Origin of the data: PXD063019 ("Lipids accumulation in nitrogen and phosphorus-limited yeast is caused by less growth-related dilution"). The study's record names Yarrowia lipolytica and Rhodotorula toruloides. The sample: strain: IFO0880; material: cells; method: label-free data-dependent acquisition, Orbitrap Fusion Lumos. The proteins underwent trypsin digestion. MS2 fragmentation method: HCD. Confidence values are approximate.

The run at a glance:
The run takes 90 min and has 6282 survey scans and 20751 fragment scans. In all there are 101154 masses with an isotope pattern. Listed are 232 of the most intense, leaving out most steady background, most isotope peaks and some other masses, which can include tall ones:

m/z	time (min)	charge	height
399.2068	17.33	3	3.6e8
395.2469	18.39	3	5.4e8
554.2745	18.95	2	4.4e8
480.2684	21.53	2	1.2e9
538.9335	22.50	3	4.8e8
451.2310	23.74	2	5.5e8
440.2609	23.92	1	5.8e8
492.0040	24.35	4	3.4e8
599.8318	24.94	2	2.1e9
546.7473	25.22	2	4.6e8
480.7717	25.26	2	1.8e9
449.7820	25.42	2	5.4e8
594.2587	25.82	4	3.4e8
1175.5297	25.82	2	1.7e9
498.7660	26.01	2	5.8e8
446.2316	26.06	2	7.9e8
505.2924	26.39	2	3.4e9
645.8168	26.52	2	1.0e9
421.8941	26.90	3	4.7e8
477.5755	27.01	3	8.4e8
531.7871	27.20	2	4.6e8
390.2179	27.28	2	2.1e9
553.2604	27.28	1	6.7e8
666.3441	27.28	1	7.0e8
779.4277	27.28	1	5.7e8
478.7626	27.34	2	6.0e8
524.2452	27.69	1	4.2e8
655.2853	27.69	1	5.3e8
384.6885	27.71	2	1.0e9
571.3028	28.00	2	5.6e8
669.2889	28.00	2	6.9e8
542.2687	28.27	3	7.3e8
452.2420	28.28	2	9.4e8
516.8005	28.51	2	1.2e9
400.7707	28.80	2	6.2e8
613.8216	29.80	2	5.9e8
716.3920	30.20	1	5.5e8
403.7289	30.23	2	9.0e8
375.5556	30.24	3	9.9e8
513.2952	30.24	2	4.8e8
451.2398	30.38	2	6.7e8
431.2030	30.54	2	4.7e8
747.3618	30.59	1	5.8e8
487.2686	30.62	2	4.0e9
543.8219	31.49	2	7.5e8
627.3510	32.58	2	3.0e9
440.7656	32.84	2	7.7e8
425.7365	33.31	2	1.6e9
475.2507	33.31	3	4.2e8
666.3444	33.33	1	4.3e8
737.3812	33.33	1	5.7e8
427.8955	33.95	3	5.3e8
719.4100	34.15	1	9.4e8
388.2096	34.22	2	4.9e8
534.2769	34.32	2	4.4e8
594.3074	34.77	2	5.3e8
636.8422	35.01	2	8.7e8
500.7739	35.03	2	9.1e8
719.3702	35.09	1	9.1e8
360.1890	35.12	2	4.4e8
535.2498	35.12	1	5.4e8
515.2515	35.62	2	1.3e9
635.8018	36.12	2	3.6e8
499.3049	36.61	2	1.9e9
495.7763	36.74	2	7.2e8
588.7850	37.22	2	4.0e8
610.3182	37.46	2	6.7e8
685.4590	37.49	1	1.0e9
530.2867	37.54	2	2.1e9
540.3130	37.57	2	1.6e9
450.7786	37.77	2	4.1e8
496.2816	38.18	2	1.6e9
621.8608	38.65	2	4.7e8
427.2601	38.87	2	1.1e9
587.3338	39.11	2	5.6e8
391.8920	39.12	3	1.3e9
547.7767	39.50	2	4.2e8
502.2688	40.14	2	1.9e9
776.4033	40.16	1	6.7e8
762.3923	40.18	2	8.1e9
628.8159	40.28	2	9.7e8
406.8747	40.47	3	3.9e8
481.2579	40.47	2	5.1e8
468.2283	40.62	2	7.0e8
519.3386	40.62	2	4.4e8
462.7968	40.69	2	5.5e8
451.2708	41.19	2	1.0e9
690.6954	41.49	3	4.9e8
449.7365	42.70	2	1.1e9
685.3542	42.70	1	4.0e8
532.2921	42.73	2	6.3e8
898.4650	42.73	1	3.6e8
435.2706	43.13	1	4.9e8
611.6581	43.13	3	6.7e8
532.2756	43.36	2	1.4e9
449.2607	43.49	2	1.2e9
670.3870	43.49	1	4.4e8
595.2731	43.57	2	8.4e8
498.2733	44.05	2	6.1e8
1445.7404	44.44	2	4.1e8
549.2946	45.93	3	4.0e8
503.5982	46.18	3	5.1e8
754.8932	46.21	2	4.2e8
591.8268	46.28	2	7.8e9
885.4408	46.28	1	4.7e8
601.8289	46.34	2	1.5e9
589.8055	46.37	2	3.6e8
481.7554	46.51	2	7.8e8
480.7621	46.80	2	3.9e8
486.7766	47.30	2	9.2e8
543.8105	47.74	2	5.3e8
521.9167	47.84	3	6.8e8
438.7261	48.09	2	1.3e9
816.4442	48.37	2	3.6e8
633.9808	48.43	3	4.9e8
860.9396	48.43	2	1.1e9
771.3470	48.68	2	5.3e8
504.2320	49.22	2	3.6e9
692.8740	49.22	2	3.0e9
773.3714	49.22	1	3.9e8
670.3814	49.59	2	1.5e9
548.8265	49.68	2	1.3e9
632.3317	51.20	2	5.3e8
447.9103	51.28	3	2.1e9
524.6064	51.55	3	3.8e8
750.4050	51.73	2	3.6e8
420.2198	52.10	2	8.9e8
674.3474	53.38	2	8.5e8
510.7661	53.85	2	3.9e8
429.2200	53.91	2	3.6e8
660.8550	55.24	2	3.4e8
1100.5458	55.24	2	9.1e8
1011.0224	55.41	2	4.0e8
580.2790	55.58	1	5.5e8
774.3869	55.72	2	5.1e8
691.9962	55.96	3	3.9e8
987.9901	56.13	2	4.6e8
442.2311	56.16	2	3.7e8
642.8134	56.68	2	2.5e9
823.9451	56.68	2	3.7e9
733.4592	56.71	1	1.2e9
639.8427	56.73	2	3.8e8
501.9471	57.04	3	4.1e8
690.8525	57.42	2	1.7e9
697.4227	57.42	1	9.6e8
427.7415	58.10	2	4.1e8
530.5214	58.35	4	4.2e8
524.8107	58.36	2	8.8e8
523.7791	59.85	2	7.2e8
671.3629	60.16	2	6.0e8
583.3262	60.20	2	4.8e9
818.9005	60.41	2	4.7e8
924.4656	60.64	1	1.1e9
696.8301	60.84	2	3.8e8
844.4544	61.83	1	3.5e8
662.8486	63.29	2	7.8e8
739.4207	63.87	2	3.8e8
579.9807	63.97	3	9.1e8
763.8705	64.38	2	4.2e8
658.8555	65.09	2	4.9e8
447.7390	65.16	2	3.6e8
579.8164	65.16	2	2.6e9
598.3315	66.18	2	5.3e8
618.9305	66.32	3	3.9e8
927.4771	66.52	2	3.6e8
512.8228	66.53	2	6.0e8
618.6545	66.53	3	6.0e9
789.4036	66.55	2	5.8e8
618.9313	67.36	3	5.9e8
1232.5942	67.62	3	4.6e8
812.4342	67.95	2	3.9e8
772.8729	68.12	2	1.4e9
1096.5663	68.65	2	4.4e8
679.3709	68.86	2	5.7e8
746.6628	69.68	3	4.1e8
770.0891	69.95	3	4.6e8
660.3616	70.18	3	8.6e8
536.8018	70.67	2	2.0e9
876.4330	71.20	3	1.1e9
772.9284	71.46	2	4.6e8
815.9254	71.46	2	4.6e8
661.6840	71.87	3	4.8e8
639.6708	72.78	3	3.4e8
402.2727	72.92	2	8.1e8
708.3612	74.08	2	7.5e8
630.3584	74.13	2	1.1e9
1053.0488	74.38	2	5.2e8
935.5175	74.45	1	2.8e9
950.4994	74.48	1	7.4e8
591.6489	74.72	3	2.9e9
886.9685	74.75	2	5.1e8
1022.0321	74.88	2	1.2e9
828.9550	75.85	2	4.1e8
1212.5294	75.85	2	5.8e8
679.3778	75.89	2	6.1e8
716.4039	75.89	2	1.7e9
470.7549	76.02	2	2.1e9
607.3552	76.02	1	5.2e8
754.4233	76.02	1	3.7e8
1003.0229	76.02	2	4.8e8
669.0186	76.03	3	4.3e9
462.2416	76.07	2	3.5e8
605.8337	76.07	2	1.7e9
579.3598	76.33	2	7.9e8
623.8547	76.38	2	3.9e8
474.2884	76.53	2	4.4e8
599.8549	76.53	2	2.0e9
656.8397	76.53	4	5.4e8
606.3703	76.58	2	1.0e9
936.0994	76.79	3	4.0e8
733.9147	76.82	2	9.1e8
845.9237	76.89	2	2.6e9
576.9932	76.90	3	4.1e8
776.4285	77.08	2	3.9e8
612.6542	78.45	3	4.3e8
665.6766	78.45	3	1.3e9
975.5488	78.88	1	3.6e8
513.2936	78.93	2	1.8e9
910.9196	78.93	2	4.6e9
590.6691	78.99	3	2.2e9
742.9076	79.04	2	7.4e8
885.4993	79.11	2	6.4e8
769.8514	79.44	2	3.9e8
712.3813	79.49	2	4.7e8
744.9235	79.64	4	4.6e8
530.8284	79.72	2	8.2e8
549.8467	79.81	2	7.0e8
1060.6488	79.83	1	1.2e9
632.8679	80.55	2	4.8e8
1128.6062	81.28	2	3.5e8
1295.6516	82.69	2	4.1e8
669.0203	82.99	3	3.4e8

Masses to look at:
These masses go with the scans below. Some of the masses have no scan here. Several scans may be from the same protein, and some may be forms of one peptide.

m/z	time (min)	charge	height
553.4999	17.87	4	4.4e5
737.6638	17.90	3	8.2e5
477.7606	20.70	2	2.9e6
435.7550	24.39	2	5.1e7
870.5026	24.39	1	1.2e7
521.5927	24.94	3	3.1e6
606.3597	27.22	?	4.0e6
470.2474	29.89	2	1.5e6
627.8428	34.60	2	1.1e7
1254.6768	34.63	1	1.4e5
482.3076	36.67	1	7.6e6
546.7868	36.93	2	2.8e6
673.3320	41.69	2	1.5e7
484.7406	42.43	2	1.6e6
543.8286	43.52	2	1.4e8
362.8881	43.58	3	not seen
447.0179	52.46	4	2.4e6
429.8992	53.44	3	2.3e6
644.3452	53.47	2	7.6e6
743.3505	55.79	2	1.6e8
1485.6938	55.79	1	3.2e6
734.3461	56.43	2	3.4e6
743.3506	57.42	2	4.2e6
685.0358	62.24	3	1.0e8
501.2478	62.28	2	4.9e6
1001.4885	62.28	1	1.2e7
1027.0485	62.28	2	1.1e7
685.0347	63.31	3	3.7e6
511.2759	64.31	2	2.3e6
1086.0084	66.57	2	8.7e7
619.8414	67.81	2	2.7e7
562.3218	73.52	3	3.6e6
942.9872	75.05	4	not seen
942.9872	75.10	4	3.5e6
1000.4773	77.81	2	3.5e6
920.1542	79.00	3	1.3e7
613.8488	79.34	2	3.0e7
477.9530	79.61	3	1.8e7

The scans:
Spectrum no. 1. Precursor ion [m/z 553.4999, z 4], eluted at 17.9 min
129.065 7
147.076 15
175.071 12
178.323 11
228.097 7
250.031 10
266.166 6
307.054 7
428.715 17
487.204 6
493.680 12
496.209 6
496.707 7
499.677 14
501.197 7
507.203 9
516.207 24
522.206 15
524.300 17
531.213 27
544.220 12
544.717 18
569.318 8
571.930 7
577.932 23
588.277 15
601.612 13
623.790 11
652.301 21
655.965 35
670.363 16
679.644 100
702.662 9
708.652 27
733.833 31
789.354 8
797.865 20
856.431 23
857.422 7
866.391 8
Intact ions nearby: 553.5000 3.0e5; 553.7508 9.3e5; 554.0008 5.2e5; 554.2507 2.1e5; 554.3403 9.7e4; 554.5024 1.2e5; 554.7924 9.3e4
Candidate: SSAYAHQYGAAGSEGGEQERR (99%)
Source protein: phosphoglucomutase (alpha-D-glucose-1,6-bisphosphate-dependent) (FGENESH: predicted gene_11.240, A0A0K3CLR6)
Fragment ions: 679.644 (y19(3+)), 655.965 (y18(3+)), 733.833 (y14(2+)), 708.652 (y20(3+)), 577.932 (y16(3+)), 652.301 (y13(2+)), 797.865 (y15(2+)), 147.076 (a2), 588.277 (y11(2+)), 601.612 (y17(3+)), 175.071 (b2), 623.790 (y12(2+)), 866.391 (y16(2+)), 789.354 (y15-NH3(2+)), 129.065 (internal-GA), 228.097 (b3-H2O)

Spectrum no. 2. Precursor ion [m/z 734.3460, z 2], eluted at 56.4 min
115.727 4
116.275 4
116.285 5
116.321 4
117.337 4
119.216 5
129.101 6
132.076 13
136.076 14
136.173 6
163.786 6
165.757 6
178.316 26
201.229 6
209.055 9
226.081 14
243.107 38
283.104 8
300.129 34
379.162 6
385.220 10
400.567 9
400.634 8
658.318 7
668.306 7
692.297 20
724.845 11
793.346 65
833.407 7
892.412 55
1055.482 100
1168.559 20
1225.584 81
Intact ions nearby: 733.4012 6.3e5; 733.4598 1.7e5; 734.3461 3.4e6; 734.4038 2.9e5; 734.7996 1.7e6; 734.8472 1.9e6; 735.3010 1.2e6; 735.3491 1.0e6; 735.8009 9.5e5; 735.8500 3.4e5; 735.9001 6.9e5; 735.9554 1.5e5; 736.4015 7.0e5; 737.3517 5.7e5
Candidate: NQGLYVTFED[Dehydrated]GSR (35%) / NQGLYVTFEDGS[Dehydrated]R (25%) / NQGLYVTFE[Dehydrated]DGSR (25%)
Positional isomers that this scan does not fully resolve.
Source protein: phosphoglucomutase (alpha-D-glucose-1,6-bisphosphate-dependent) (FGENESH: predicted gene_11.240, A0A0K3CLR6)
Fragment ions (first sequence): 1055.482 (y9), 1225.584 (y11), 793.346 (y7), 892.412 (y8), 243.107 (b2), 300.129 (b3), 692.297 (y6), 1168.559 (y10), 226.081 (b2-NH3), 136.076 (immonium Y), 283.104 (b3-NH3), 658.318 (b6-NH3)

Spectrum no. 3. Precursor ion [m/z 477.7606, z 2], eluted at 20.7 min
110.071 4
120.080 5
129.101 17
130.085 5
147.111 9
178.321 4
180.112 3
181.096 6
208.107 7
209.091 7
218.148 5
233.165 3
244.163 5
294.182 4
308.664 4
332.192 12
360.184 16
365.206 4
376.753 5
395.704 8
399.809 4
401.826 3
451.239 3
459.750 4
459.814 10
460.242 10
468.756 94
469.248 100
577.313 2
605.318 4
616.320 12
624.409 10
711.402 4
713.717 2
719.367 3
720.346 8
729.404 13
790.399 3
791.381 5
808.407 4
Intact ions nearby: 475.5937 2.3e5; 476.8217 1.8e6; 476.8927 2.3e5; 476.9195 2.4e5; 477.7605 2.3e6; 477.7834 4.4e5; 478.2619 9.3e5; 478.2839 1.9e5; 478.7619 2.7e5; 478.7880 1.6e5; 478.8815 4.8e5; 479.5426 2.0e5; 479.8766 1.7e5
Candidate: QPLFHNAK (99%)
Source protein: Small ribosomal subunit protein uS17 (AAT19DRAFT_13898, A0A2T0AA83)
Fragment ions: 469.248 (y4), 468.756 (p-H2O(2+)), 129.101 (y1-H2O), 360.184 (b6-H2O(2+)), 729.404 (y6), 616.320 (y5), 332.192 (y3), 147.111 (y1), 395.704 (b7-H2O(2+)), 720.346 (b6-NH3), 208.107 (b2-H2O), 209.091 (b2-NH3), 218.148 (y2), 791.381 (b7-NH3), 130.085 (y1-NH3), 120.080 (immonium F), 605.318 (b5-H2O), 110.071 (immonium H), 365.206 (y6(2+)), 308.664 (y5(2+)), 808.407 (b7), 719.367 (b6-H2O), 790.399 (b7-H2O), 451.239 (y4-H2O)

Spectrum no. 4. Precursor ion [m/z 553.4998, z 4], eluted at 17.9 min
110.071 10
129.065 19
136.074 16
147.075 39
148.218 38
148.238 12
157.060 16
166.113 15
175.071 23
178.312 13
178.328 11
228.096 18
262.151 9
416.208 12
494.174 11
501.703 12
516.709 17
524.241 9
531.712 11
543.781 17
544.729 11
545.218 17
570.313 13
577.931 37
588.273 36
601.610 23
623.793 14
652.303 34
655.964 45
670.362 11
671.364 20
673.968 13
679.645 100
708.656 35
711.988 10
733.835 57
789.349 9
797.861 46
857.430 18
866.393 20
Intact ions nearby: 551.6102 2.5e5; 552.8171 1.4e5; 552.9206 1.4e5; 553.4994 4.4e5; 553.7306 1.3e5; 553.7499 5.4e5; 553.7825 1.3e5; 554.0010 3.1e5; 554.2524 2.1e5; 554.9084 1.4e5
Same precursor as scan 1 and at about the same time. Shared peaks include scan 1's y14(2+), y15(2+), y16(2+), y16(3+), y17(3+), y18(3+), y19(3+) and y20(3+).
Candidate: SSAYAHQYGAAGSEGGEQERR (99%)
Source protein: phosphoglucomutase (alpha-D-glucose-1,6-bisphosphate-dependent) (FGENESH: predicted gene_11.240, A0A0K3CLR6)
Fragment ions: 679.645 (y19(3+)), 733.835 (y14(2+)), 797.861 (y15(2+)), 655.964 (y18(3+)), 147.075 (a2), 577.931 (y16(3+)), 588.273 (y11(2+)), 708.656 (y20(3+)), 652.303 (y13(2+)), 601.610 (y17(3+)), 175.071 (b2), 866.393 (y16(2+)), 129.065 (internal-GA), 228.096 (b3-H2O), 136.074 (immonium Y), 157.060 (b2-H2O), 166.113 (y2(2+)), 623.793 (y12(2+)), 570.313 (y4-H2O), 416.208 (y7(2+)), 110.071 (immonium H), 789.349 (y15-NH3(2+)), 524.241 (y9(2+))

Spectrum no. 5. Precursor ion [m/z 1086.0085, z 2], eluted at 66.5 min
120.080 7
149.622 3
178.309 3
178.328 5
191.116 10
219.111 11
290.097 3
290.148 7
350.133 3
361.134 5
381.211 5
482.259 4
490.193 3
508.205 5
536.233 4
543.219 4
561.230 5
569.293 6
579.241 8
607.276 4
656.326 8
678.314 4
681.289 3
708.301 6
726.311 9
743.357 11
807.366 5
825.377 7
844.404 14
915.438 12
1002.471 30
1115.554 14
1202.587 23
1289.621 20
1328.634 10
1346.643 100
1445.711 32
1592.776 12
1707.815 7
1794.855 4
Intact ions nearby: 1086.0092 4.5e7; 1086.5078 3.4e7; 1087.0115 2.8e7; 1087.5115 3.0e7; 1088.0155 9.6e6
Candidate: AFASSDFVGSSLSATSSSTSFK (99%)
Source protein: phosphoglucomutase (alpha-D-glucose-1,6-bisphosphate-dependent) (FGENESH: predicted gene_11.240, A0A0K3CLR6)
Fragment ions: 1346.643 (y14), 1445.711 (y15), 1002.471 (y10), 1202.587 (y12), 1289.621 (y13), 844.404 (y8), 1115.554 (y11), 915.438 (y9), 1592.776 (y16), 219.111 (b2), 743.357 (y7), 1328.634 (y14-H2O), 191.116 (a2), 726.311 (b7), 656.326 (y6), 579.241 (b6), 120.080 (immonium F), 1707.815 (y17), 290.148 (b3), 825.377 (b8), 569.293 (y5), 708.301 (b7-H2O), 381.211 (y3), 807.366 (b8-H2O), 561.230 (b6-H2O), 361.134 (internal-ASSD), 1794.855 (y18), 482.259 (y4), 290.097 (internal-SSD), 350.133 (internal-SDF)

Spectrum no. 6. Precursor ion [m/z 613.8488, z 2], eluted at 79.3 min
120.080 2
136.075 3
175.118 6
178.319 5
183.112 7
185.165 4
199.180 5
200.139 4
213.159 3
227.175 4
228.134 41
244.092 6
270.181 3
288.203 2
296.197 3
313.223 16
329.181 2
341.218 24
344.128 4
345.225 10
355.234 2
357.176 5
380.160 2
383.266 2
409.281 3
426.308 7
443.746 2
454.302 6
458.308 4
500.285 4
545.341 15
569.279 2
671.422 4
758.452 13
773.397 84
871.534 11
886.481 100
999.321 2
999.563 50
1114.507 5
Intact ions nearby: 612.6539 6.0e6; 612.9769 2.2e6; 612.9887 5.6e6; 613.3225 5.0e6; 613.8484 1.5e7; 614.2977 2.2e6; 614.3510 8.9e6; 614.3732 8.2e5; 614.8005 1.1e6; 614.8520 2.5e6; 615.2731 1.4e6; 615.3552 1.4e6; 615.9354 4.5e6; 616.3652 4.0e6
Candidate: AGVILC[Nethylmaleimide]SLGIR (99%)
Source protein: FACT complex subunit (AAT19DRAFT_13541, A0A2T0ABX2)
Fragment ions: 886.481 (y7), 773.397 (y6), 999.563 (y8), 228.134 (b3), 341.218 (b4), 313.223 (a4), 545.341 (y5), 345.225 (y3), 426.308 (a5), 454.302 (b5), 175.118 (y1), 199.180 (internal-IL-CO), 185.165 (internal-VI-CO), 227.175 (internal-IL), 458.308 (y4), 200.139 (a3), 500.285 (y8(2+)), 270.181 (internal-GVI), 213.159 (internal-VI), 443.746 (y7(2+)), 288.203 (y2), 383.266 (internal-GVIL)

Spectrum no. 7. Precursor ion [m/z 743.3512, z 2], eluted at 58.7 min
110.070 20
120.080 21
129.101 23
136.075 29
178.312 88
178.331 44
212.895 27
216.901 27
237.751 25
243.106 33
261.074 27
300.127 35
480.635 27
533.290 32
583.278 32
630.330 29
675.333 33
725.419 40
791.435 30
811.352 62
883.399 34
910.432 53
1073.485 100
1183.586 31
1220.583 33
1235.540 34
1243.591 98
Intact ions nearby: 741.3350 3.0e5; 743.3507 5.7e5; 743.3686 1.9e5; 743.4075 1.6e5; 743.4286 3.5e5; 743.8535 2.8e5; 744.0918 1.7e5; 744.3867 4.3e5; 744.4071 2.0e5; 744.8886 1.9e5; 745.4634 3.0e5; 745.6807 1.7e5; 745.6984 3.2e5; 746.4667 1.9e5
Candidate: NQGLYVTFEDGSR (90%)
Source protein: phosphoglucomutase (alpha-D-glucose-1,6-bisphosphate-dependent) (FGENESH: predicted gene_11.240, A0A0K3CLR6)
Fragment ions: 1073.485 (y9), 1243.591 (y11), 811.352 (y7), 910.432 (y8), 300.127 (b3), 243.106 (b2), 675.333 (b6), 136.075 (immonium Y), 120.080 (immonium F)

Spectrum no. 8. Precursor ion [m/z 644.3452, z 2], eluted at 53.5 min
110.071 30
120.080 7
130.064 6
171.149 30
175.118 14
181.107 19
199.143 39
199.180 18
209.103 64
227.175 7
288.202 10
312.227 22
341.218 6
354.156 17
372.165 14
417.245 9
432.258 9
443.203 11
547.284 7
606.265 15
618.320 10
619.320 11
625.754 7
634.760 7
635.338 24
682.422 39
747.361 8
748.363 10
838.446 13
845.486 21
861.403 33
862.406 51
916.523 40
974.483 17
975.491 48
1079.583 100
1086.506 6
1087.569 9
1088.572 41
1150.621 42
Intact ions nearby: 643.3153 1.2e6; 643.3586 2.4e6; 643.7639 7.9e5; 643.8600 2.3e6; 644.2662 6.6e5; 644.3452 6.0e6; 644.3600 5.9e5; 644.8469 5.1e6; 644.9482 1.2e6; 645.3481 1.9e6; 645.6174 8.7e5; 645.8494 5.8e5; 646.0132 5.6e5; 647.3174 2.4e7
Candidate: HAYAYPSLLPR (99%)
Source protein: TBP-associated factor 6 (FGENESH: predicted gene_7.276, A0A0K3CHR4)
Fragment ions: 1079.583 (y9), 209.103 (b2), 1150.621 (y10), 916.523 (y8), 682.422 (y6), 110.071 (immonium H), 635.338 (p-H2O(2+)), 845.486 (y7), 181.107 (a2), 199.180 (internal-LL-CO), 354.156 (b3-H2O), 606.265 (b5), 175.118 (y1), 372.165 (b3), 443.203 (b4), 227.175 (internal-LL)
Probably mixed in: VVIINEADGLSR (2+, m/z 643.36): 199.143 (b2), 312.227 (b3), 432.258 (y4), 547.284 (y5), 618.320 (y6), 747.361 (y7), 861.403 (y8), 974.483 (y9), 1087.569 (y10)

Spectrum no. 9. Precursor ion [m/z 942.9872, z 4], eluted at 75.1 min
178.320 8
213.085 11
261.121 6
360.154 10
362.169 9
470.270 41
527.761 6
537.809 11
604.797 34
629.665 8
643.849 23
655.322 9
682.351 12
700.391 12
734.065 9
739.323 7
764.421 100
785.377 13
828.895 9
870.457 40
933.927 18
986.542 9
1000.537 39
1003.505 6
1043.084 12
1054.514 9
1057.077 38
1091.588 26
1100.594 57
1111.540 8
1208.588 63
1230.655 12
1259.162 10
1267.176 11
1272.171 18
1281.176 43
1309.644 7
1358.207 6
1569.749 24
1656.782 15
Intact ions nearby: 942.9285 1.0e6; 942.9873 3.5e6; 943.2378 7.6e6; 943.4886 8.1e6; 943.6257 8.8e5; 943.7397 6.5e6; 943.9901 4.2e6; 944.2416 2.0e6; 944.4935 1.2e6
Candidate: RPARPTAQPVPDLQPDFLISPYTPGPSSTPDPTPR (90%)
Source protein: Para-aminobenzoate synthase, subunit I (FGENESH: predicted gene_9.356, A0A0K3CHK8)
Fragment ions: 764.421 (b14(2+)), 1208.588 (y12), 1100.594 (b20(2+)), 1281.176 (b23(2+)), 470.270 (y4), 870.457 (b16(2+)), 1000.537 (b18(2+)), 1057.077 (b19(2+)), 604.797 (y12(2+)), 1091.588 (b20-H2O(2+)), 1569.749 (y15), 643.849 (b12(2+)), 1272.171 (b23-H2O(2+)), 1656.782 (y16), 785.377 (y15(2+)), 1230.655 (b22(2+)), 682.351 (y6), 700.391 (b13(2+)), 537.809 (b10(2+)), 213.085 (internal-PD), 360.154 (internal-PDF), 1054.514 (y10), 734.065 (b20(3+)), 655.322 (y13(2+)), 828.895 (y16(2+)), 362.169 (internal-PYT), 1111.540 (y11), 629.665 (b17(3+)), 1309.644 (y13), 527.761 (y10(2+)), 1358.207 (b25(2+)), 261.121 (internal-PY)

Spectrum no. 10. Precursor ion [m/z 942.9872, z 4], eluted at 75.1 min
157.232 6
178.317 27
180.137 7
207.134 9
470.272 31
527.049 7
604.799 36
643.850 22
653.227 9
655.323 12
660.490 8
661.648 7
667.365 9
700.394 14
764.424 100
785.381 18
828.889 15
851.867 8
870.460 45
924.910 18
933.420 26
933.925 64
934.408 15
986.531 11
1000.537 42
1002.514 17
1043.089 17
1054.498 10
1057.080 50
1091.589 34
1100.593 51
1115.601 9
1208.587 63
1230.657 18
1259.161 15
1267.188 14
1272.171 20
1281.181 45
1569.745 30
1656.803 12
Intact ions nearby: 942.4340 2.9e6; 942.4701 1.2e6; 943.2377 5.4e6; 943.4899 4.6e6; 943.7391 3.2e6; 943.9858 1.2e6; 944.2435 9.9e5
The same precursor as scan 9 and at about the same time. Recurring here: that scan's y4, y12, y12(2+), y13(2+), y15, y15(2+), y16 and y16(2+).
Candidate: RPARPTAQPVPDLQPDFLISPYTPGPSSTPDPTPR (90%)
Source protein: Para-aminobenzoate synthase, subunit I (FGENESH: predicted gene_9.356, A0A0K3CHK8)
Fragment ions: 764.424 (b14(2+)), 1208.587 (y12), 1100.593 (b20(2+)), 1057.080 (b19(2+)), 870.460 (b16(2+)), 1281.181 (b23(2+)), 1000.537 (b18(2+)), 604.799 (y12(2+)), 1091.589 (b20-H2O(2+)), 470.272 (y4), 1569.745 (y15), 643.850 (b12(2+)), 1272.171 (b23-H2O(2+)), 1230.657 (b22(2+)), 785.381 (y15(2+)), 828.889 (y16(2+)), 700.394 (b13(2+)), 655.323 (y13(2+)), 1656.803 (y16), 667.365 (b18(3+))

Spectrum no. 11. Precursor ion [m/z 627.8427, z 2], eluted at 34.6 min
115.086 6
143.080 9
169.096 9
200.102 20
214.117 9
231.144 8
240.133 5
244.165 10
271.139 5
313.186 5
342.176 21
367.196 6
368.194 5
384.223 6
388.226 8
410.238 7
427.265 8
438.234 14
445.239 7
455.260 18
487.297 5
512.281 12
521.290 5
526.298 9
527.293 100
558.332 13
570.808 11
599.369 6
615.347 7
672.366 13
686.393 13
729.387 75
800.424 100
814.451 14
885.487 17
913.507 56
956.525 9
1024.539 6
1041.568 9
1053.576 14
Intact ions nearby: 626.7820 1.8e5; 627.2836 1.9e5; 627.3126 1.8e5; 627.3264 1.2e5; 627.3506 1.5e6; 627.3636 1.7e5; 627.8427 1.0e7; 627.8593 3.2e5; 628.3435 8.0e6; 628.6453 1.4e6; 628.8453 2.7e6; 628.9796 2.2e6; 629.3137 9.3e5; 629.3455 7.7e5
Candidate: AAAQLAGGGLGGSPK (99%)
Source protein: phosphoglucomutase (alpha-D-glucose-1,6-bisphosphate-dependent) (FGENESH: predicted gene_11.240, A0A0K3CLR6)
Fragment ions: 800.424 (y10), 729.387 (y9), 913.507 (y11), 342.176 (b4), 200.102 (internal-AQ), 455.260 (b5), 438.234 (b5-NH3), 672.366 (y8), 512.281 (y12-H2O(2+)), 244.165 (y2), 526.298 (b6), 214.117 (b3), 1041.568 (y12), 143.080 (b2), 427.265 (a5), 445.239 (y5), 615.347 (y7), 384.223 (internal-AAQL), 115.086 (a2), 1024.539 (y12-NH3), 271.139 (internal-AAQ), 313.186 (y3-H2O), 521.290 (y12(2+))
Probably mixed in: ISPAAQQAVAAAR (2+, m/z 627.35): 388.226 (y4), 487.297 (y5), 558.332 (y6), 686.393 (y7), 814.451 (y8), 885.487 (y9), 956.525 (y10), 1053.576 (y11)

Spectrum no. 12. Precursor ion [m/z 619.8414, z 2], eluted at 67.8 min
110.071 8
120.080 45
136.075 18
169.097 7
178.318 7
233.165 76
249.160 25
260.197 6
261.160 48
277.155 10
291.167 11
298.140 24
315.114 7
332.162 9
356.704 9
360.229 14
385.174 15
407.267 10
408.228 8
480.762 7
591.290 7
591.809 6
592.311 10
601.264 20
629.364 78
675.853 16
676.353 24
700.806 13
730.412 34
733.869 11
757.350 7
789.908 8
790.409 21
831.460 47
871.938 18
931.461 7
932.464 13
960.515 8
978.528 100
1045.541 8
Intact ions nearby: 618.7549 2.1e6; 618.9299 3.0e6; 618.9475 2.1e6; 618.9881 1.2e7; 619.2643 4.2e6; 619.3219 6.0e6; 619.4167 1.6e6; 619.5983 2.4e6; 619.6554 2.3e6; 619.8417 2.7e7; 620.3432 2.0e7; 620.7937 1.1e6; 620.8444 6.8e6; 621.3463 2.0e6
Candidate: FLFTTPGAISGK (90%)
Source protein: FACT complex subunit (AAT19DRAFT_13541, A0A2T0ABX2)
Fragment ions: 978.528 (y10), 629.364 (y7), 233.165 (a2), 261.160 (b2), 831.460 (y9), 120.080 (immonium F), 730.412 (y8), 291.167 (y3), 592.311 (b5-H2O), 356.704 (y8-H2O(2+)), 408.228 (b3), 960.515 (y10-H2O), 480.762 (y10-H2O(2+))

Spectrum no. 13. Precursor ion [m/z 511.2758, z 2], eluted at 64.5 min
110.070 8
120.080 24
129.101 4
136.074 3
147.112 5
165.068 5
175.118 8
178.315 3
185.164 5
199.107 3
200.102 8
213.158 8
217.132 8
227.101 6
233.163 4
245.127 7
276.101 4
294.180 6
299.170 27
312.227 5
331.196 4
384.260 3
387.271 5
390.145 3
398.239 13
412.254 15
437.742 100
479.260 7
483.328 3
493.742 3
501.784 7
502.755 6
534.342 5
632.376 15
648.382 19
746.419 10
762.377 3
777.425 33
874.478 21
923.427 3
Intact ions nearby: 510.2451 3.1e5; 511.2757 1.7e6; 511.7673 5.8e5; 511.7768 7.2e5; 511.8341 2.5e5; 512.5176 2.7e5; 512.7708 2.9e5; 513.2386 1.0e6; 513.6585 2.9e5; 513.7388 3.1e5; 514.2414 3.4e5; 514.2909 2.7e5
Candidate: FPENFLVR (99%)
Source protein: RHTO0S06e09208g1_1 (RHTO0S_06e09208g, A0A061AWP1)
Fragment ions: 437.742 (y7(2+)), 777.425 (y6), 120.080 (immonium F), 874.478 (y7), 648.382 (y5), 213.158 (internal-LV), 217.132 (a2), 175.118 (y1), 245.127 (b2), 227.101 (internal-PE), 185.164 (internal-LV-CO), 534.342 (y4), 387.271 (y3), 199.107 (internal-PE-CO)

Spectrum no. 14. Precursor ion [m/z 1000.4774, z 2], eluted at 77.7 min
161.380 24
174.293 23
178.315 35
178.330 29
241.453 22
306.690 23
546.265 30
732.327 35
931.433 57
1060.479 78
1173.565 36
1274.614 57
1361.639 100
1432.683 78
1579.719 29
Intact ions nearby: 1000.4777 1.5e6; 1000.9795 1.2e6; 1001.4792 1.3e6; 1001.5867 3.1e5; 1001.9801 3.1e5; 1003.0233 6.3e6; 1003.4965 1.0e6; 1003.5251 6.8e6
Candidate: YGSLFASTIEAQWEQGGR (90%)
Source protein: TBP-associated factor 6 (FGENESH: predicted gene_7.276, A0A0K3CHR4)
Fragment ions: 1361.639 (y12), 1060.479 (y9), 1432.683 (y13), 931.433 (y8), 1274.614 (y11), 1173.565 (y10), 546.265 (y5)

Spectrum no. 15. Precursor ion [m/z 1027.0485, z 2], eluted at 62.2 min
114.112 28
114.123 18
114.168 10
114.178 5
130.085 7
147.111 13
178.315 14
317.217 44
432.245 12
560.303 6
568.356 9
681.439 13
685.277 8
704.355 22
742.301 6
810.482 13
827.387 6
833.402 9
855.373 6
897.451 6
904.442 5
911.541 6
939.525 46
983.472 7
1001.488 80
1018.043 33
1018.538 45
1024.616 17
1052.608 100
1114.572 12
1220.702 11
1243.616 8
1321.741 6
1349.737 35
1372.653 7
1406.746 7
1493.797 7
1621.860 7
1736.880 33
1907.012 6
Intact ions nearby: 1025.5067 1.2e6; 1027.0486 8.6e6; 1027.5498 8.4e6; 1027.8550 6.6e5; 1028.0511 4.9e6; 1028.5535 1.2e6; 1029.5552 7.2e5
Candidate: RINALIEEIPAEGSQDGLK (99%)
Source protein: (2E,6E)-farnesyl diphosphate synthase (FGENESH: predicted gene_3.177, A0A0K3CBF5)
Fragment ions: 1052.608 (b9), 1001.488 (y10), 939.525 (b8), 1018.538 (p-NH3(2+)), 317.217 (y3), 1349.737 (b12), 1736.880 (b16), 1018.043 (p-H2O(2+)), 704.355 (y7), 1024.616 (a9), 681.439 (b6), 147.111 (y1), 810.482 (b7), 1114.572 (y11), 432.245 (y4), 1220.702 (b11), 568.356 (b5), 833.402 (y8), 1243.616 (y12), 1406.746 (b13), 130.085 (y1-NH3), 1372.653 (y13), 1621.860 (b15), 1493.797 (b14), 983.472 (y10-H2O), 897.451 (b17(2+)), 560.303 (y5), 1321.741 (a12), 904.442 (y9)

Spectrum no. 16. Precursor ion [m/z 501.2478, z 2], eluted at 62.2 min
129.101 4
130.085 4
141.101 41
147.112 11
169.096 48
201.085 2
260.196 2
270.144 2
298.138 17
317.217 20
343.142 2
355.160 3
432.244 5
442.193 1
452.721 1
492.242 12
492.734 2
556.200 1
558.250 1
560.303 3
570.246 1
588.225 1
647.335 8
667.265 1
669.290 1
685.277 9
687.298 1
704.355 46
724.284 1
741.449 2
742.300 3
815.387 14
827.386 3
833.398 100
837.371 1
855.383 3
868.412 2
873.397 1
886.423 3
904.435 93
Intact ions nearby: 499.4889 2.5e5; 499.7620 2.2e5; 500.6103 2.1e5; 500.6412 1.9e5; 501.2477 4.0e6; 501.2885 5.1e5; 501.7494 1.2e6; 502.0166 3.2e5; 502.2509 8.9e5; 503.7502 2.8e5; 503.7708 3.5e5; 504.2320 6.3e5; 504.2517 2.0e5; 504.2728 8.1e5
Against scan 15, this peptide measures about 1051.60 Da lighter. The two peak together, so the shorter may have broken off the longer in the ion source. The peaks in common include scan 15's y1, y3, y4, y5, y7, y8 and y9. Moved by the same mass: scan 15's b11 to 169.096 (b2 here), b12 to 298.138 (b3 here), b14 to 442.193 (b5 here), b15 to 570.246 (b6 here), b16 to 685.277 (b7 here).
Candidate: PAEGSQDGLK (99%)
Source protein: (2E,6E)-farnesyl diphosphate synthase (FGENESH: predicted gene_3.177, A0A0K3CBF5)
Fragment ions: 833.398 (y8), 904.435 (y9), 169.096 (b2), 704.355 (y7), 141.101 (a2), 317.217 (y3), 298.138 (b3), 815.387 (y8-H2O), 492.242 (p-H2O(2+)), 147.112 (y1), 685.277 (b7), 647.335 (y6), 432.244 (y4), 130.085 (y1-NH3), 129.101 (y1-H2O), 855.383 (b9), 355.160 (b4), 827.386 (a9), 742.300 (b8), 886.423 (y9-H2O), 560.303 (y5), 270.144 (a3), 201.085 (internal-AE), 492.734 (p-NH3(2+)), 260.196 (y2), 724.284 (b8-H2O), 442.193 (b5), 452.721 (y9(2+)), 667.265 (b7-H2O), 837.371 (b9-H2O), 570.246 (b6)

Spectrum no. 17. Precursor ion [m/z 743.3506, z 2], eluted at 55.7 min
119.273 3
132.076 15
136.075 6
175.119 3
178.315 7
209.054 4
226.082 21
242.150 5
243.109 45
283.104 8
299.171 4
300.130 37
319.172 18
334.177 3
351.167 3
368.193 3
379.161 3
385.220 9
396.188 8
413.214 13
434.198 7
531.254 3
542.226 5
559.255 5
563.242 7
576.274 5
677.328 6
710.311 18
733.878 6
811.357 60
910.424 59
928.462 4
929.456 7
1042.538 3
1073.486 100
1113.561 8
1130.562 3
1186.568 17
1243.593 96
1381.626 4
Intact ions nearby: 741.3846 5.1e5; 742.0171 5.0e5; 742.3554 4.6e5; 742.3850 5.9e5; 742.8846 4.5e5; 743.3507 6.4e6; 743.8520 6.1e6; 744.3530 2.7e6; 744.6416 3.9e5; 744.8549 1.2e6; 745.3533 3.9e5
Same precursor as scan 7, but 3 min earlier. Recurring here: that scan's b2, b3, y7, y8, y9 and y11.
Candidate: NQGLYVTFEDGSR (99%)
Source protein: phosphoglucomutase (alpha-D-glucose-1,6-bisphosphate-dependent) (FGENESH: predicted gene_11.240, A0A0K3CLR6)
Fragment ions: 1073.486 (y9), 1243.593 (y11), 811.357 (y7), 910.424 (y8), 243.109 (b2), 300.130 (b3), 226.082 (b2-NH3), 319.172 (y3), 710.311 (y6), 1186.568 (y10), 413.214 (b4), 385.220 (a4), 283.104 (b3-NH3), 396.188 (b4-NH3), 563.242 (y5), 434.198 (y4), 136.075 (immonium Y), 677.328 (y12-H2O(2+)), 576.274 (b5), 559.255 (b5-NH3), 299.171 (internal-QGL), 334.177 (internal-GLY), 175.119 (y1)

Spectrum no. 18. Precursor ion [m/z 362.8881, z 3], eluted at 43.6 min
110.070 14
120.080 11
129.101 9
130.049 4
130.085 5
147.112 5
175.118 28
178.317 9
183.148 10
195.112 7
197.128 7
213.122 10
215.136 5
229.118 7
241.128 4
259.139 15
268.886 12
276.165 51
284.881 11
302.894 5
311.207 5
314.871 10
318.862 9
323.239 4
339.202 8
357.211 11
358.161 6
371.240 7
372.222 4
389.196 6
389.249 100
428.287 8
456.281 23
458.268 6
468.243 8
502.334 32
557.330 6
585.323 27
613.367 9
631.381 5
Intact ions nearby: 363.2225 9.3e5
Candidate: KVEVEILTR (99%)
Source protein: FACT complex subunit (AAT19DRAFT_13541, A0A2T0ABX2)
Fragment ions: 389.249 (y3), 276.165 (y2), 502.334 (y4), 175.118 (y1), 585.323 (b5), 456.281 (b4), 259.139 (y2-NH3), 357.211 (b3), 613.367 (y5-H2O), 428.287 (a4), 339.202 (b3-H2O), 371.240 (y3-H2O), 197.128 (internal-LT-H2O), 229.118 (internal-VE), 557.330 (a5), 358.161 (internal-EVE), 631.381 (y5), 215.136 (internal-LT), 372.222 (y3-NH3)

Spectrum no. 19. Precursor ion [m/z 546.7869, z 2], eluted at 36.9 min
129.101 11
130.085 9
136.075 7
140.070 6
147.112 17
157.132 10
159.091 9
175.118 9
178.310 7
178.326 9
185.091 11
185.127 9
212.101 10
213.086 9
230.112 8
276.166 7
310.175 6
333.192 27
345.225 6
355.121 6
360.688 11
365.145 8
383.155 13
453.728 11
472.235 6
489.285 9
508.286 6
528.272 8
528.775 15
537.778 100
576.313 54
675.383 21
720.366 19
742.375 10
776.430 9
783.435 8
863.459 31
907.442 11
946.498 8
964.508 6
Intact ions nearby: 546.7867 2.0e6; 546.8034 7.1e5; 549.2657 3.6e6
Candidate: QTSTVSGVWK (99%)
Source protein: TBP-associated factor 6 (FGENESH: predicted gene_7.276, A0A0K3CHR4)
Fragment ions: 537.778 (p-H2O(2+)), 576.313 (y5), 863.459 (y8), 333.192 (y2), 675.383 (y6), 147.112 (y1), 129.101 (y1-H2O), 212.101 (b2-H2O), 742.375 (b8-H2O), 213.086 (b2-NH3), 776.430 (y7), 489.285 (y4), 130.085 (y1-NH3), 159.091 (immonium W), 946.498 (y9-H2O), 230.112 (b2), 964.508 (y9)

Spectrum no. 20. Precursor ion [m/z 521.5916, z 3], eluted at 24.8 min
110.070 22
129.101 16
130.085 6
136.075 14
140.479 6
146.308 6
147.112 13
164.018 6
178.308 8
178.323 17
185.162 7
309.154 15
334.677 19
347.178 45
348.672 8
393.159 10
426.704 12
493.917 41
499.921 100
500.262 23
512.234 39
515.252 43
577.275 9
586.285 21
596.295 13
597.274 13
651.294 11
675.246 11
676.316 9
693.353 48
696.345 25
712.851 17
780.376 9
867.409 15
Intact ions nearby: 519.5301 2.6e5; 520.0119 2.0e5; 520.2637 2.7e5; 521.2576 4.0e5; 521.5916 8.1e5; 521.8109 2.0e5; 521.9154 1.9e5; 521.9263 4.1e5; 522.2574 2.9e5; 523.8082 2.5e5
Candidate: ALHM[Oxidation]AGVSSPSAYQK (70%) / ALH[Oxidation]MAGVSSPSAYQK (15%)
Positional isomers that this scan does not fully resolve.
Source protein: (2E,6E)-farnesyl diphosphate synthase (FGENESH: predicted gene_3.177, A0A0K3CBF5)
Fragment ions (first sequence): 693.353 (y6), 347.178 (y6(2+)), 696.345 (b7), 110.070 (immonium H), 129.101 (y1-H2O), 867.409 (y8), 136.075 (immonium Y), 596.295 (y5), 147.112 (y1), 597.274 (b6), 426.704 (b9-H2O(2+)), 676.316 (y6-NH3), 780.376 (y7), 348.672 (b7(2+)), 130.085 (y1-NH3)

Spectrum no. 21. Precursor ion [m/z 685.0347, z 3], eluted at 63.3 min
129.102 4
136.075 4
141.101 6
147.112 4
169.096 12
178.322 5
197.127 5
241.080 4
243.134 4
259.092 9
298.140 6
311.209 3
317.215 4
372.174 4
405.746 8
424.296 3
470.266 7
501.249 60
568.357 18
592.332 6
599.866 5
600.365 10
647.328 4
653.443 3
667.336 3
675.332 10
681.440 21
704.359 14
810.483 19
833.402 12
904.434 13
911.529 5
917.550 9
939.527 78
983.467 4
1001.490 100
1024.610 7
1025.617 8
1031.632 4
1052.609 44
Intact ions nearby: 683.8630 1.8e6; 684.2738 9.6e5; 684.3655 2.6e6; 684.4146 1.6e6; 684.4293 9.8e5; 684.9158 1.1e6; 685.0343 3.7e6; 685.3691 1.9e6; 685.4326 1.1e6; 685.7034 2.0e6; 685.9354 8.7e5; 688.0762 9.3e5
The same neutral mass as scan 15, in a different charge state. Shared peaks include that scan's b8, b9, y1, y3, y7, y8, y9 and y10.
Candidate: RINALIEEIPAEGSQDGLK (99%)
Source protein: (2E,6E)-farnesyl diphosphate synthase (FGENESH: predicted gene_3.177, A0A0K3CBF5)
Fragment ions: 1001.490 (y10), 939.527 (b8), 501.249 (y10(2+)), 1052.609 (b9), 681.440 (b6), 810.483 (b7), 568.357 (b5), 704.359 (y7), 904.434 (y9), 833.402 (y8), 169.096 (internal-PA), 259.092 (internal-EE), 405.746 (b7(2+)), 1025.617 (a9 isotope), 470.266 (b8(2+)), 1024.610 (a9), 141.101 (internal-PA-CO), 298.140 (internal-PAE), 911.529 (a8), 147.112 (y1), 317.215 (y3), 241.080 (internal-EE-H2O), 372.174 (internal-IEE), 243.134 (internal-IE), 129.102 (y1-H2O), 653.443 (a6)

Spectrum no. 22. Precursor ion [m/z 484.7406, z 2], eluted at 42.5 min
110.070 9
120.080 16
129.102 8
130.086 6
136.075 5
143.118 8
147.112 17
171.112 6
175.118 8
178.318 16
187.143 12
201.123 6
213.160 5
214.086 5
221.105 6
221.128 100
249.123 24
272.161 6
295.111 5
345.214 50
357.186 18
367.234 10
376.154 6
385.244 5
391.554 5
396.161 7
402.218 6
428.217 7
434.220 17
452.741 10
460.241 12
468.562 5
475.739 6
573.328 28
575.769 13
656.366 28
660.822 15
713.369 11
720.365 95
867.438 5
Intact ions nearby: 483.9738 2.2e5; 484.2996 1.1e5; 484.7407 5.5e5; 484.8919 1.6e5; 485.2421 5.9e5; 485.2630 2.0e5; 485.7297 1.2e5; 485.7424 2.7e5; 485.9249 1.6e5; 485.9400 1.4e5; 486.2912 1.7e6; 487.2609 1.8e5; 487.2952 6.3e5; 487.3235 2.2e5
Candidate: TFM[Oxidation]IDPTK (99%)
Source protein: FACT complex subunit (AAT19DRAFT_13541, A0A2T0ABX2)
Fragment ions: 221.128 (a2), 720.365 (y6), 345.214 (y3), 656.366 (y6-CH4SO), 573.328 (y5), 249.123 (b2), 434.220 (y7(2+)), 147.112 (y1), 120.080 (immonium F), 460.241 (y4), 452.741 (p-CH4SO(2+)), 129.102 (y1-H2O), 396.161 (b3), 376.154 (internal-M[Oxidation]ID), 130.086 (y1-NH3), 475.739 (p-H2O(2+)), 402.218 (y7-CH4SO(2+)), 295.111 (internal-FM[Oxidation]), 867.438 (y7)

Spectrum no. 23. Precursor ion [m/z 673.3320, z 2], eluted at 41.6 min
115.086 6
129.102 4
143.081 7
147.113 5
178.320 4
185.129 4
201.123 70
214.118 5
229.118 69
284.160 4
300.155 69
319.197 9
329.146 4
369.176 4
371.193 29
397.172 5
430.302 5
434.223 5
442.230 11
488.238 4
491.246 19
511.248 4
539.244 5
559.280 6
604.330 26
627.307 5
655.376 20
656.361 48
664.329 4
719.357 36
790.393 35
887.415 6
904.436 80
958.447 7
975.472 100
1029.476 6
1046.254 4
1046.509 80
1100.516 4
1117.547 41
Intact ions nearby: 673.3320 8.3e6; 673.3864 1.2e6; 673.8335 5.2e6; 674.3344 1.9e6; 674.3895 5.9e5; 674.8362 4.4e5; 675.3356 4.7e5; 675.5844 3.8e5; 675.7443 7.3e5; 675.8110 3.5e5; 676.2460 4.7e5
Candidate: DLAAANADLGDTAK (99%)
Source protein: E3 ubiquitin-protein ligase listerin (FGENESH: predicted gene_7.520, A0A0K3CF04)
Fragment ions: 975.472 (y10), 1046.509 (y11), 904.436 (y9), 201.123 (a2), 300.155 (b3), 229.118 (b2), 1117.547 (y12), 719.357 (y7), 790.393 (y8), 371.193 (b4), 604.330 (y6), 491.246 (y5), 442.230 (b5), 319.197 (y3), 143.081 (internal-AA), 958.447 (y10-NH3), 559.280 (y12(2+)), 887.415 (y9-NH3), 115.086 (internal-AA-CO), 1029.476 (y11-NH3), 434.223 (y4), 214.118 (internal-AAA), 539.244 (b6-NH3), 147.113 (y1), 627.307 (b7), 664.329 (p-H2O(2+)), 185.129 (internal-LA), 488.238 (y10(2+)), 1100.516 (y12-NH3), 129.102 (y1-H2O)

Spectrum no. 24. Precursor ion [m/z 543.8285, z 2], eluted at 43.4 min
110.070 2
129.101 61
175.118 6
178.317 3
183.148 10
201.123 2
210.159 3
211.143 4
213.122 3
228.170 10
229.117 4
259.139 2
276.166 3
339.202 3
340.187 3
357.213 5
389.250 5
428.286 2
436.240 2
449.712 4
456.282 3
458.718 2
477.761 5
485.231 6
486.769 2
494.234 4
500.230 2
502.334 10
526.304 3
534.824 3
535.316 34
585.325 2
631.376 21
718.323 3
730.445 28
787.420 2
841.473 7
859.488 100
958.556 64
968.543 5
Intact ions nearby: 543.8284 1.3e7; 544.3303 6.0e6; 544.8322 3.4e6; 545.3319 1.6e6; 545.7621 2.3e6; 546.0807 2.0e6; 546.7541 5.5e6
The same neutral mass as scan 18, at another charge and at about the same time. The peaks in common include that scan's b3, b4, b5, y1, y2, y3, y4 and y5.
Candidate: KVEVEILTR (99%)
Source protein: FACT complex subunit (AAT19DRAFT_13541, A0A2T0ABX2)
Fragment ions: 859.488 (y7), 958.556 (y8), 535.316 (p-NH3(2+)), 730.445 (y6), 631.376 (y5), 502.334 (y4), 228.170 (b2), 841.473 (y7-H2O), 175.118 (y1), 357.213 (b3), 389.250 (y3), 229.117 (internal-VE), 211.143 (b2-NH3), 210.159 (b2-H2O), 534.824 (p-H2O(2+)), 276.166 (y2), 339.202 (b3-H2O), 340.187 (b3-NH3), 456.282 (b4), 201.123 (internal-VE-CO), 428.286 (a4), 585.325 (b5), 259.139 (y2-NH3)

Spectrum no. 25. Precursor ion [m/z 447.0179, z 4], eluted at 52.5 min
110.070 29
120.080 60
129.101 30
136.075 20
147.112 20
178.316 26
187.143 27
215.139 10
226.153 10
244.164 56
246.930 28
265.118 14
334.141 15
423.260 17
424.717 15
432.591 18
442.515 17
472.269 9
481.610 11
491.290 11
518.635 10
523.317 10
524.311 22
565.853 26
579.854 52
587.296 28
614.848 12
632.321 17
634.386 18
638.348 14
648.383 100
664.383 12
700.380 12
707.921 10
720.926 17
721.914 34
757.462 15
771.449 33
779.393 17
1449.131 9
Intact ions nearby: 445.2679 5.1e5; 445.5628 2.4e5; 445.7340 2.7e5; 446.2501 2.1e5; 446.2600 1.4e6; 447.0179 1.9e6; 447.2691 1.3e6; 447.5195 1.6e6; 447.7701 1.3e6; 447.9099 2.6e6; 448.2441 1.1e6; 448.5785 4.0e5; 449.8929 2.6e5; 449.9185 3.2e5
Candidate: TIIIRREYLHFVPK (99%)
Source protein: Small ribosomal subunit protein uS17 (AAT19DRAFT_13898, A0A2T0AA83)
Fragment ions: 648.383 (b10(2+)), 120.080 (immonium F), 244.164 (y2), 579.854 (b9(2+)), 721.914 (b11(2+)), 771.449 (b12(2+)), 129.101 (y1-H2O), 110.070 (immonium H), 187.143 (a2), 524.311 (y12(3+)), 147.112 (y1), 136.075 (immonium Y), 432.591 (b10(3+)), 442.515 (p-H2O(4+)), 481.610 (b11(3+)), 523.317 (b8(2+)), 226.153 (y2-H2O), 215.139 (b2)

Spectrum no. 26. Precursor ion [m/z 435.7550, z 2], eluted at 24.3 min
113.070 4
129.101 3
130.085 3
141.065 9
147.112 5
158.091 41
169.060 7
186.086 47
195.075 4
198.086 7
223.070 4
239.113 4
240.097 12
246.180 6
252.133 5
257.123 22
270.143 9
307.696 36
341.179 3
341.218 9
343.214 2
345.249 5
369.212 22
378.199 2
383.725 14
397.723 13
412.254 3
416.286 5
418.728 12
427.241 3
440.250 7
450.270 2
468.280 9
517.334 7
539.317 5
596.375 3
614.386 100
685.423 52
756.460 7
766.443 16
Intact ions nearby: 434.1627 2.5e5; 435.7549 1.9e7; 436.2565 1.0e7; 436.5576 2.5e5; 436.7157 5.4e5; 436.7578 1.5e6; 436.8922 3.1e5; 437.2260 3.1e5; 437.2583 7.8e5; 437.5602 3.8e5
Candidate: NAAPTAVVK (99%)
Source protein: FACT complex subunit (AAT19DRAFT_13541, A0A2T0ABX2)
Fragment ions: 614.386 (y6), 685.423 (y7), 186.086 (b2), 158.091 (a2), 307.696 (y6(2+)), 257.123 (b3), 369.212 (internal-PTAV), 240.097 (b3-NH3), 270.143 (internal-APT), 468.280 (internal-PTAVV), 756.460 (y8), 169.060 (b2-NH3), 517.334 (y5), 246.180 (y2), 416.286 (y4), 147.112 (y1), 345.249 (y3), 252.133 (internal-APT-H2O), 239.113 (b3-H2O), 596.375 (y6-H2O), 341.179 (internal-AAPT), 427.241 (p-NH3(2+)), 129.101 (y1-H2O), 130.085 (y1-NH3), 343.214 (y7(2+))

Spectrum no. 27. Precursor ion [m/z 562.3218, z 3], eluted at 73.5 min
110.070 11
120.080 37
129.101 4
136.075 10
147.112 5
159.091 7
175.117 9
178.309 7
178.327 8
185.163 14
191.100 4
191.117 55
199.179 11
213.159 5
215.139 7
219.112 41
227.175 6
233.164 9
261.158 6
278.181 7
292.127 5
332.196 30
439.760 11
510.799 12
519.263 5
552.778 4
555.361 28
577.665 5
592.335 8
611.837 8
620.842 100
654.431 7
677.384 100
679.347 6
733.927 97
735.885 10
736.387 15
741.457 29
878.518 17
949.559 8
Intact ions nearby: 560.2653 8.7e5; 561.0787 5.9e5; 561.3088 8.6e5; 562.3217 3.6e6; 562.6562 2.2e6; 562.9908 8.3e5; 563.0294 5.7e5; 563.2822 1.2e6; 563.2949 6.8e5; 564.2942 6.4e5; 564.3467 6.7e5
Candidate: AFLLGYAAHSVPAVIR (99%)
Source protein: Para-aminobenzoate synthase, subunit I (FGENESH: predicted gene_9.356, A0A0K3CHK8)
Fragment ions: 620.842 (y12(2+)), 677.384 (y13(2+)), 733.927 (y14(2+)), 191.117 (a2), 219.112 (b2), 120.080 (immonium F), 332.196 (b3), 741.457 (y7), 555.361 (y5), 878.518 (y8), 185.163 (internal-VI-CO), 510.799 (y10(2+)), 439.760 (y8(2+)), 199.179 (internal-LL-CO), 110.070 (immonium H), 136.075 (immonium Y), 175.117 (y1), 233.164 (internal-FL-CO), 949.559 (y9), 611.837 (y12-H2O(2+)), 592.335 (y11(2+)), 654.431 (y6), 278.181 (y5(2+)), 227.175 (internal-LL), 261.158 (internal-FL), 213.159 (internal-VI), 292.127 (internal-GYA)

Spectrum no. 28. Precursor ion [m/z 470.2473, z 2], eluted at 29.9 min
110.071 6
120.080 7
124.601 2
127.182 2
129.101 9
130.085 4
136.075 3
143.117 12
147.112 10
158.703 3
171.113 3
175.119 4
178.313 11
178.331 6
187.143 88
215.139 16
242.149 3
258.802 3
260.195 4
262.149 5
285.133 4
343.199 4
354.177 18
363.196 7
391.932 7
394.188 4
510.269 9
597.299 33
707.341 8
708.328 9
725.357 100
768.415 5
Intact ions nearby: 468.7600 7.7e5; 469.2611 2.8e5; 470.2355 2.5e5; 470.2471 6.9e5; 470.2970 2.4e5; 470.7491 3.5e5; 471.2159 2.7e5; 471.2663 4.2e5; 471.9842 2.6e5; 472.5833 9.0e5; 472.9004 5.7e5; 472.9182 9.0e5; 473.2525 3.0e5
Candidate: TIQSFTSR (99%)
Source protein: E3 ubiquitin-protein ligase listerin (FGENESH: predicted gene_7.520, A0A0K3CF04)
Fragment ions: 725.357 (y6), 187.143 (a2), 597.299 (y5), 354.177 (y6-H2O(2+)), 215.139 (b2), 510.269 (y4), 708.328 (y6-NH3), 707.341 (y6-H2O), 363.196 (y3), 120.080 (immonium F), 262.149 (y2), 343.199 (b3), 175.119 (y1), 242.149 (internal-IQ)

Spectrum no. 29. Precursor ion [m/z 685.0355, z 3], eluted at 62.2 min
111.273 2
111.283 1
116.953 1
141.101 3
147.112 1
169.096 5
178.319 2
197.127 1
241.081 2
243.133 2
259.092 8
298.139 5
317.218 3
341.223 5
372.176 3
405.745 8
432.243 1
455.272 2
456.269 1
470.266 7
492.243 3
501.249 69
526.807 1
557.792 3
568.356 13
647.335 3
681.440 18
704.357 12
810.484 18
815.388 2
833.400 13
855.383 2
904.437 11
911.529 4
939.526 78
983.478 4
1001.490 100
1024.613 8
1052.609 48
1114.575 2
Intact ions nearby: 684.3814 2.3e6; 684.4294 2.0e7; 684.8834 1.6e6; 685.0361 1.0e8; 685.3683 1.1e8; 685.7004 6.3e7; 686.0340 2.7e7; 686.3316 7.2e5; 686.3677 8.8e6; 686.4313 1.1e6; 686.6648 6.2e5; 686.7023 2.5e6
The same neutral mass as scan 15, in a different charge state and at about the same time. Shared peaks include that scan's y1, y3, y4, y7, y8, y9, y10 and y11.
Candidate: RINALIEEIPAEGSQDGLK (99%)
Source protein: (2E,6E)-farnesyl diphosphate synthase (FGENESH: predicted gene_3.177, A0A0K3CBF5)
Fragment ions: 1001.490 (y10), 939.526 (b8), 501.249 (y10(2+)), 1052.609 (b9), 810.484 (b7), 681.440 (b6), 833.400 (y8), 568.356 (b5), 704.357 (y7), 904.437 (y9), 1024.613 (a9), 259.092 (internal-EE), 405.745 (b7(2+)), 470.266 (b8(2+)), 169.096 (internal-PA), 298.139 (internal-PAE), 341.223 (b6(2+)), 911.529 (a8), 983.478 (y10-H2O), 141.101 (internal-PA-CO), 372.176 (internal-IEE), 647.335 (y6), 317.218 (y3), 557.792 (y11(2+)), 492.243 (y10-H2O(2+)), 815.388 (y8-H2O), 243.133 (internal-IE), 241.081 (internal-EE-H2O), 455.272 (b4), 1114.575 (y11), 432.243 (y4), 147.112 (y1), 526.807 (b9(2+))

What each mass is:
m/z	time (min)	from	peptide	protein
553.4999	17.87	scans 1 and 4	SSAYAHQYGAAGSEGGEQERR	phosphoglucomutase (alpha-D-glucose-1,6-bisphosphate-dependent) (A0A0K3CLR6)
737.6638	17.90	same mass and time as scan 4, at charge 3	SSAYAHQYGAAGSEGGEQERR	phosphoglucomutase (alpha-D-glucose-1,6-bisphosphate-dependent) (A0A0K3CLR6)
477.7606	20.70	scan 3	QPLFHNAK	Small ribosomal subunit protein uS17 (A0A2T0AA83)
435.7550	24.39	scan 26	NAAPTAVVK	FACT complex subunit (A0A2T0ABX2)
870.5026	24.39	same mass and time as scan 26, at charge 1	NAAPTAVVK	FACT complex subunit (A0A2T0ABX2)
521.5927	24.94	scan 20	ALHM[Oxidation]AGVSSPSAYQK (site uncertain)	(2E,6E)-farnesyl diphosphate synthase (A0A0K3CBF5)
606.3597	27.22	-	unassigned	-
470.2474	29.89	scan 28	TIQSFTSR	E3 ubiquitin-protein ligase listerin (A0A0K3CF04)
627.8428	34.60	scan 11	AAAQLAGGGLGGSPK	phosphoglucomutase (alpha-D-glucose-1,6-bisphosphate-dependent) (A0A0K3CLR6)
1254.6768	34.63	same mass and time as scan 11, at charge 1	AAAQLAGGGLGGSPK	phosphoglucomutase (alpha-D-glucose-1,6-bisphosphate-dependent) (A0A0K3CLR6)
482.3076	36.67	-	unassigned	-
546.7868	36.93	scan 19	QTSTVSGVWK	TBP-associated factor 6 (A0A0K3CHR4)
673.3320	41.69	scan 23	DLAAANADLGDTAK	E3 ubiquitin-protein ligase listerin (A0A0K3CF04)
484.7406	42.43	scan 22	TFM[Oxidation]IDPTK	FACT complex subunit (A0A2T0ABX2)
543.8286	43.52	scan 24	KVEVEILTR	FACT complex subunit (A0A2T0ABX2)
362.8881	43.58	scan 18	KVEVEILTR	FACT complex subunit (A0A2T0ABX2)
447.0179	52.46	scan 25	TIIIRREYLHFVPK	Small ribosomal subunit protein uS17 (A0A2T0AA83)
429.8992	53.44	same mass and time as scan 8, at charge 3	HAYAYPSLLPR	TBP-associated factor 6 (A0A0K3CHR4)
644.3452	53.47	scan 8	HAYAYPSLLPR	TBP-associated factor 6 (A0A0K3CHR4)
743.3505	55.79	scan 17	NQGLYVTFEDGSR	phosphoglucomutase (alpha-D-glucose-1,6-bisphosphate-dependent) (A0A0K3CLR6)
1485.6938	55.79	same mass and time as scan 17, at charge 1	NQGLYVTFEDGSR	phosphoglucomutase (alpha-D-glucose-1,6-bisphosphate-dependent) (A0A0K3CLR6)
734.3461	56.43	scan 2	NQGLYVTFED[Dehydrated]GSR (site uncertain)	phosphoglucomutase (alpha-D-glucose-1,6-bisphosphate-dependent) (A0A0K3CLR6)
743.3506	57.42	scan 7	NQGLYVTFEDGSR	phosphoglucomutase (alpha-D-glucose-1,6-bisphosphate-dependent) (A0A0K3CLR6)
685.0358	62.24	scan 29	RINALIEEIPAEGSQDGLK	(2E,6E)-farnesyl diphosphate synthase (A0A0K3CBF5)
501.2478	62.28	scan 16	PAEGSQDGLK	(2E,6E)-farnesyl diphosphate synthase (A0A0K3CBF5)
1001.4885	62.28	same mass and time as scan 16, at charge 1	PAEGSQDGLK	(2E,6E)-farnesyl diphosphate synthase (A0A0K3CBF5)
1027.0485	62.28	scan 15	RINALIEEIPAEGSQDGLK	(2E,6E)-farnesyl diphosphate synthase (A0A0K3CBF5)
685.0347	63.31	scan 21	RINALIEEIPAEGSQDGLK	(2E,6E)-farnesyl diphosphate synthase (A0A0K3CBF5)
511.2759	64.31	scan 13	FPENFLVR	RHTO0S06e09208g1_1 (A0A061AWP1)
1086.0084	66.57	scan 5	AFASSDFVGSSLSATSSSTSFK	phosphoglucomutase (alpha-D-glucose-1,6-bisphosphate-dependent) (A0A0K3CLR6)
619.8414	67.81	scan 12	FLFTTPGAISGK	FACT complex subunit (A0A2T0ABX2)
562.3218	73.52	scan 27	AFLLGYAAHSVPAVIR	Para-aminobenzoate synthase, subunit I (A0A0K3CHK8)
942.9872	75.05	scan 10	RPARPTAQPVPDLQPDFLISPYTPGPSSTPDPTPR	Para-aminobenzoate synthase, subunit I (A0A0K3CHK8)
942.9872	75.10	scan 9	RPARPTAQPVPDLQPDFLISPYTPGPSSTPDPTPR	Para-aminobenzoate synthase, subunit I (A0A0K3CHK8)
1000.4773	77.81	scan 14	YGSLFASTIEAQWEQGGR	TBP-associated factor 6 (A0A0K3CHR4)
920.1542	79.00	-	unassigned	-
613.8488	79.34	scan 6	AGVILC[Nethylmaleimide]SLGIR	FACT complex subunit (A0A2T0ABX2)
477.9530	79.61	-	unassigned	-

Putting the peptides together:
- Scans 1, 2, 4, 5, 7, 11 and 17: 4 peptides of phosphoglucomutase (alpha-D-glucose-1,6-bisphosphate-dependent) (FGENESH: predicted gene_11.240, A0A0K3CLR6). These scans cover residues 1120-1140, 1664-1685, 1705-1717 and 1808-1822 of its 2206 residues.
- Scans 3 and 25: 2 peptides of Small ribosomal subunit protein uS17 (AAT19DRAFT_13898, A0A2T0AA83). These scans cover residues 12-19 and 83-96 of its 173 residues.
- Scans 6, 12, 18, 22, 24 and 26: 5 peptides of FACT complex subunit (AAT19DRAFT_13541, A0A2T0ABX2). These scans cover residues 85-93, 258-268, 279-286, 439-447 and 561-572 of its 1009 residues.
- Scans 8, 14 and 19: 3 peptides of TBP-associated factor 6 (FGENESH: predicted gene_7.276, A0A0K3CHR4). These scans cover residues 4-13, 322-332 and 445-462 of its 509 residues.
- Scans 9, 10 and 27: 2 peptides of Para-aminobenzoate synthase, subunit I (FGENESH: predicted gene_9.356, A0A0K3CHK8). These scans cover residues 24-39 and 165-199 of its 551 residues.
- Scans 15, 16, 20, 21 and 29: 3 peptides of (2E,6E)-farnesyl diphosphate synthase (FGENESH: predicted gene_3.177, A0A0K3CBF5). These scans cover residues 205-219 and 316-334 of its 350 residues.
- Scans 23 and 28: 2 peptides of E3 ubiquitin-protein ligase listerin (FGENESH: predicted gene_7.520, A0A0K3CF04). These scans cover residues 1329-1342 and 1576-1583 of its 1755 residues.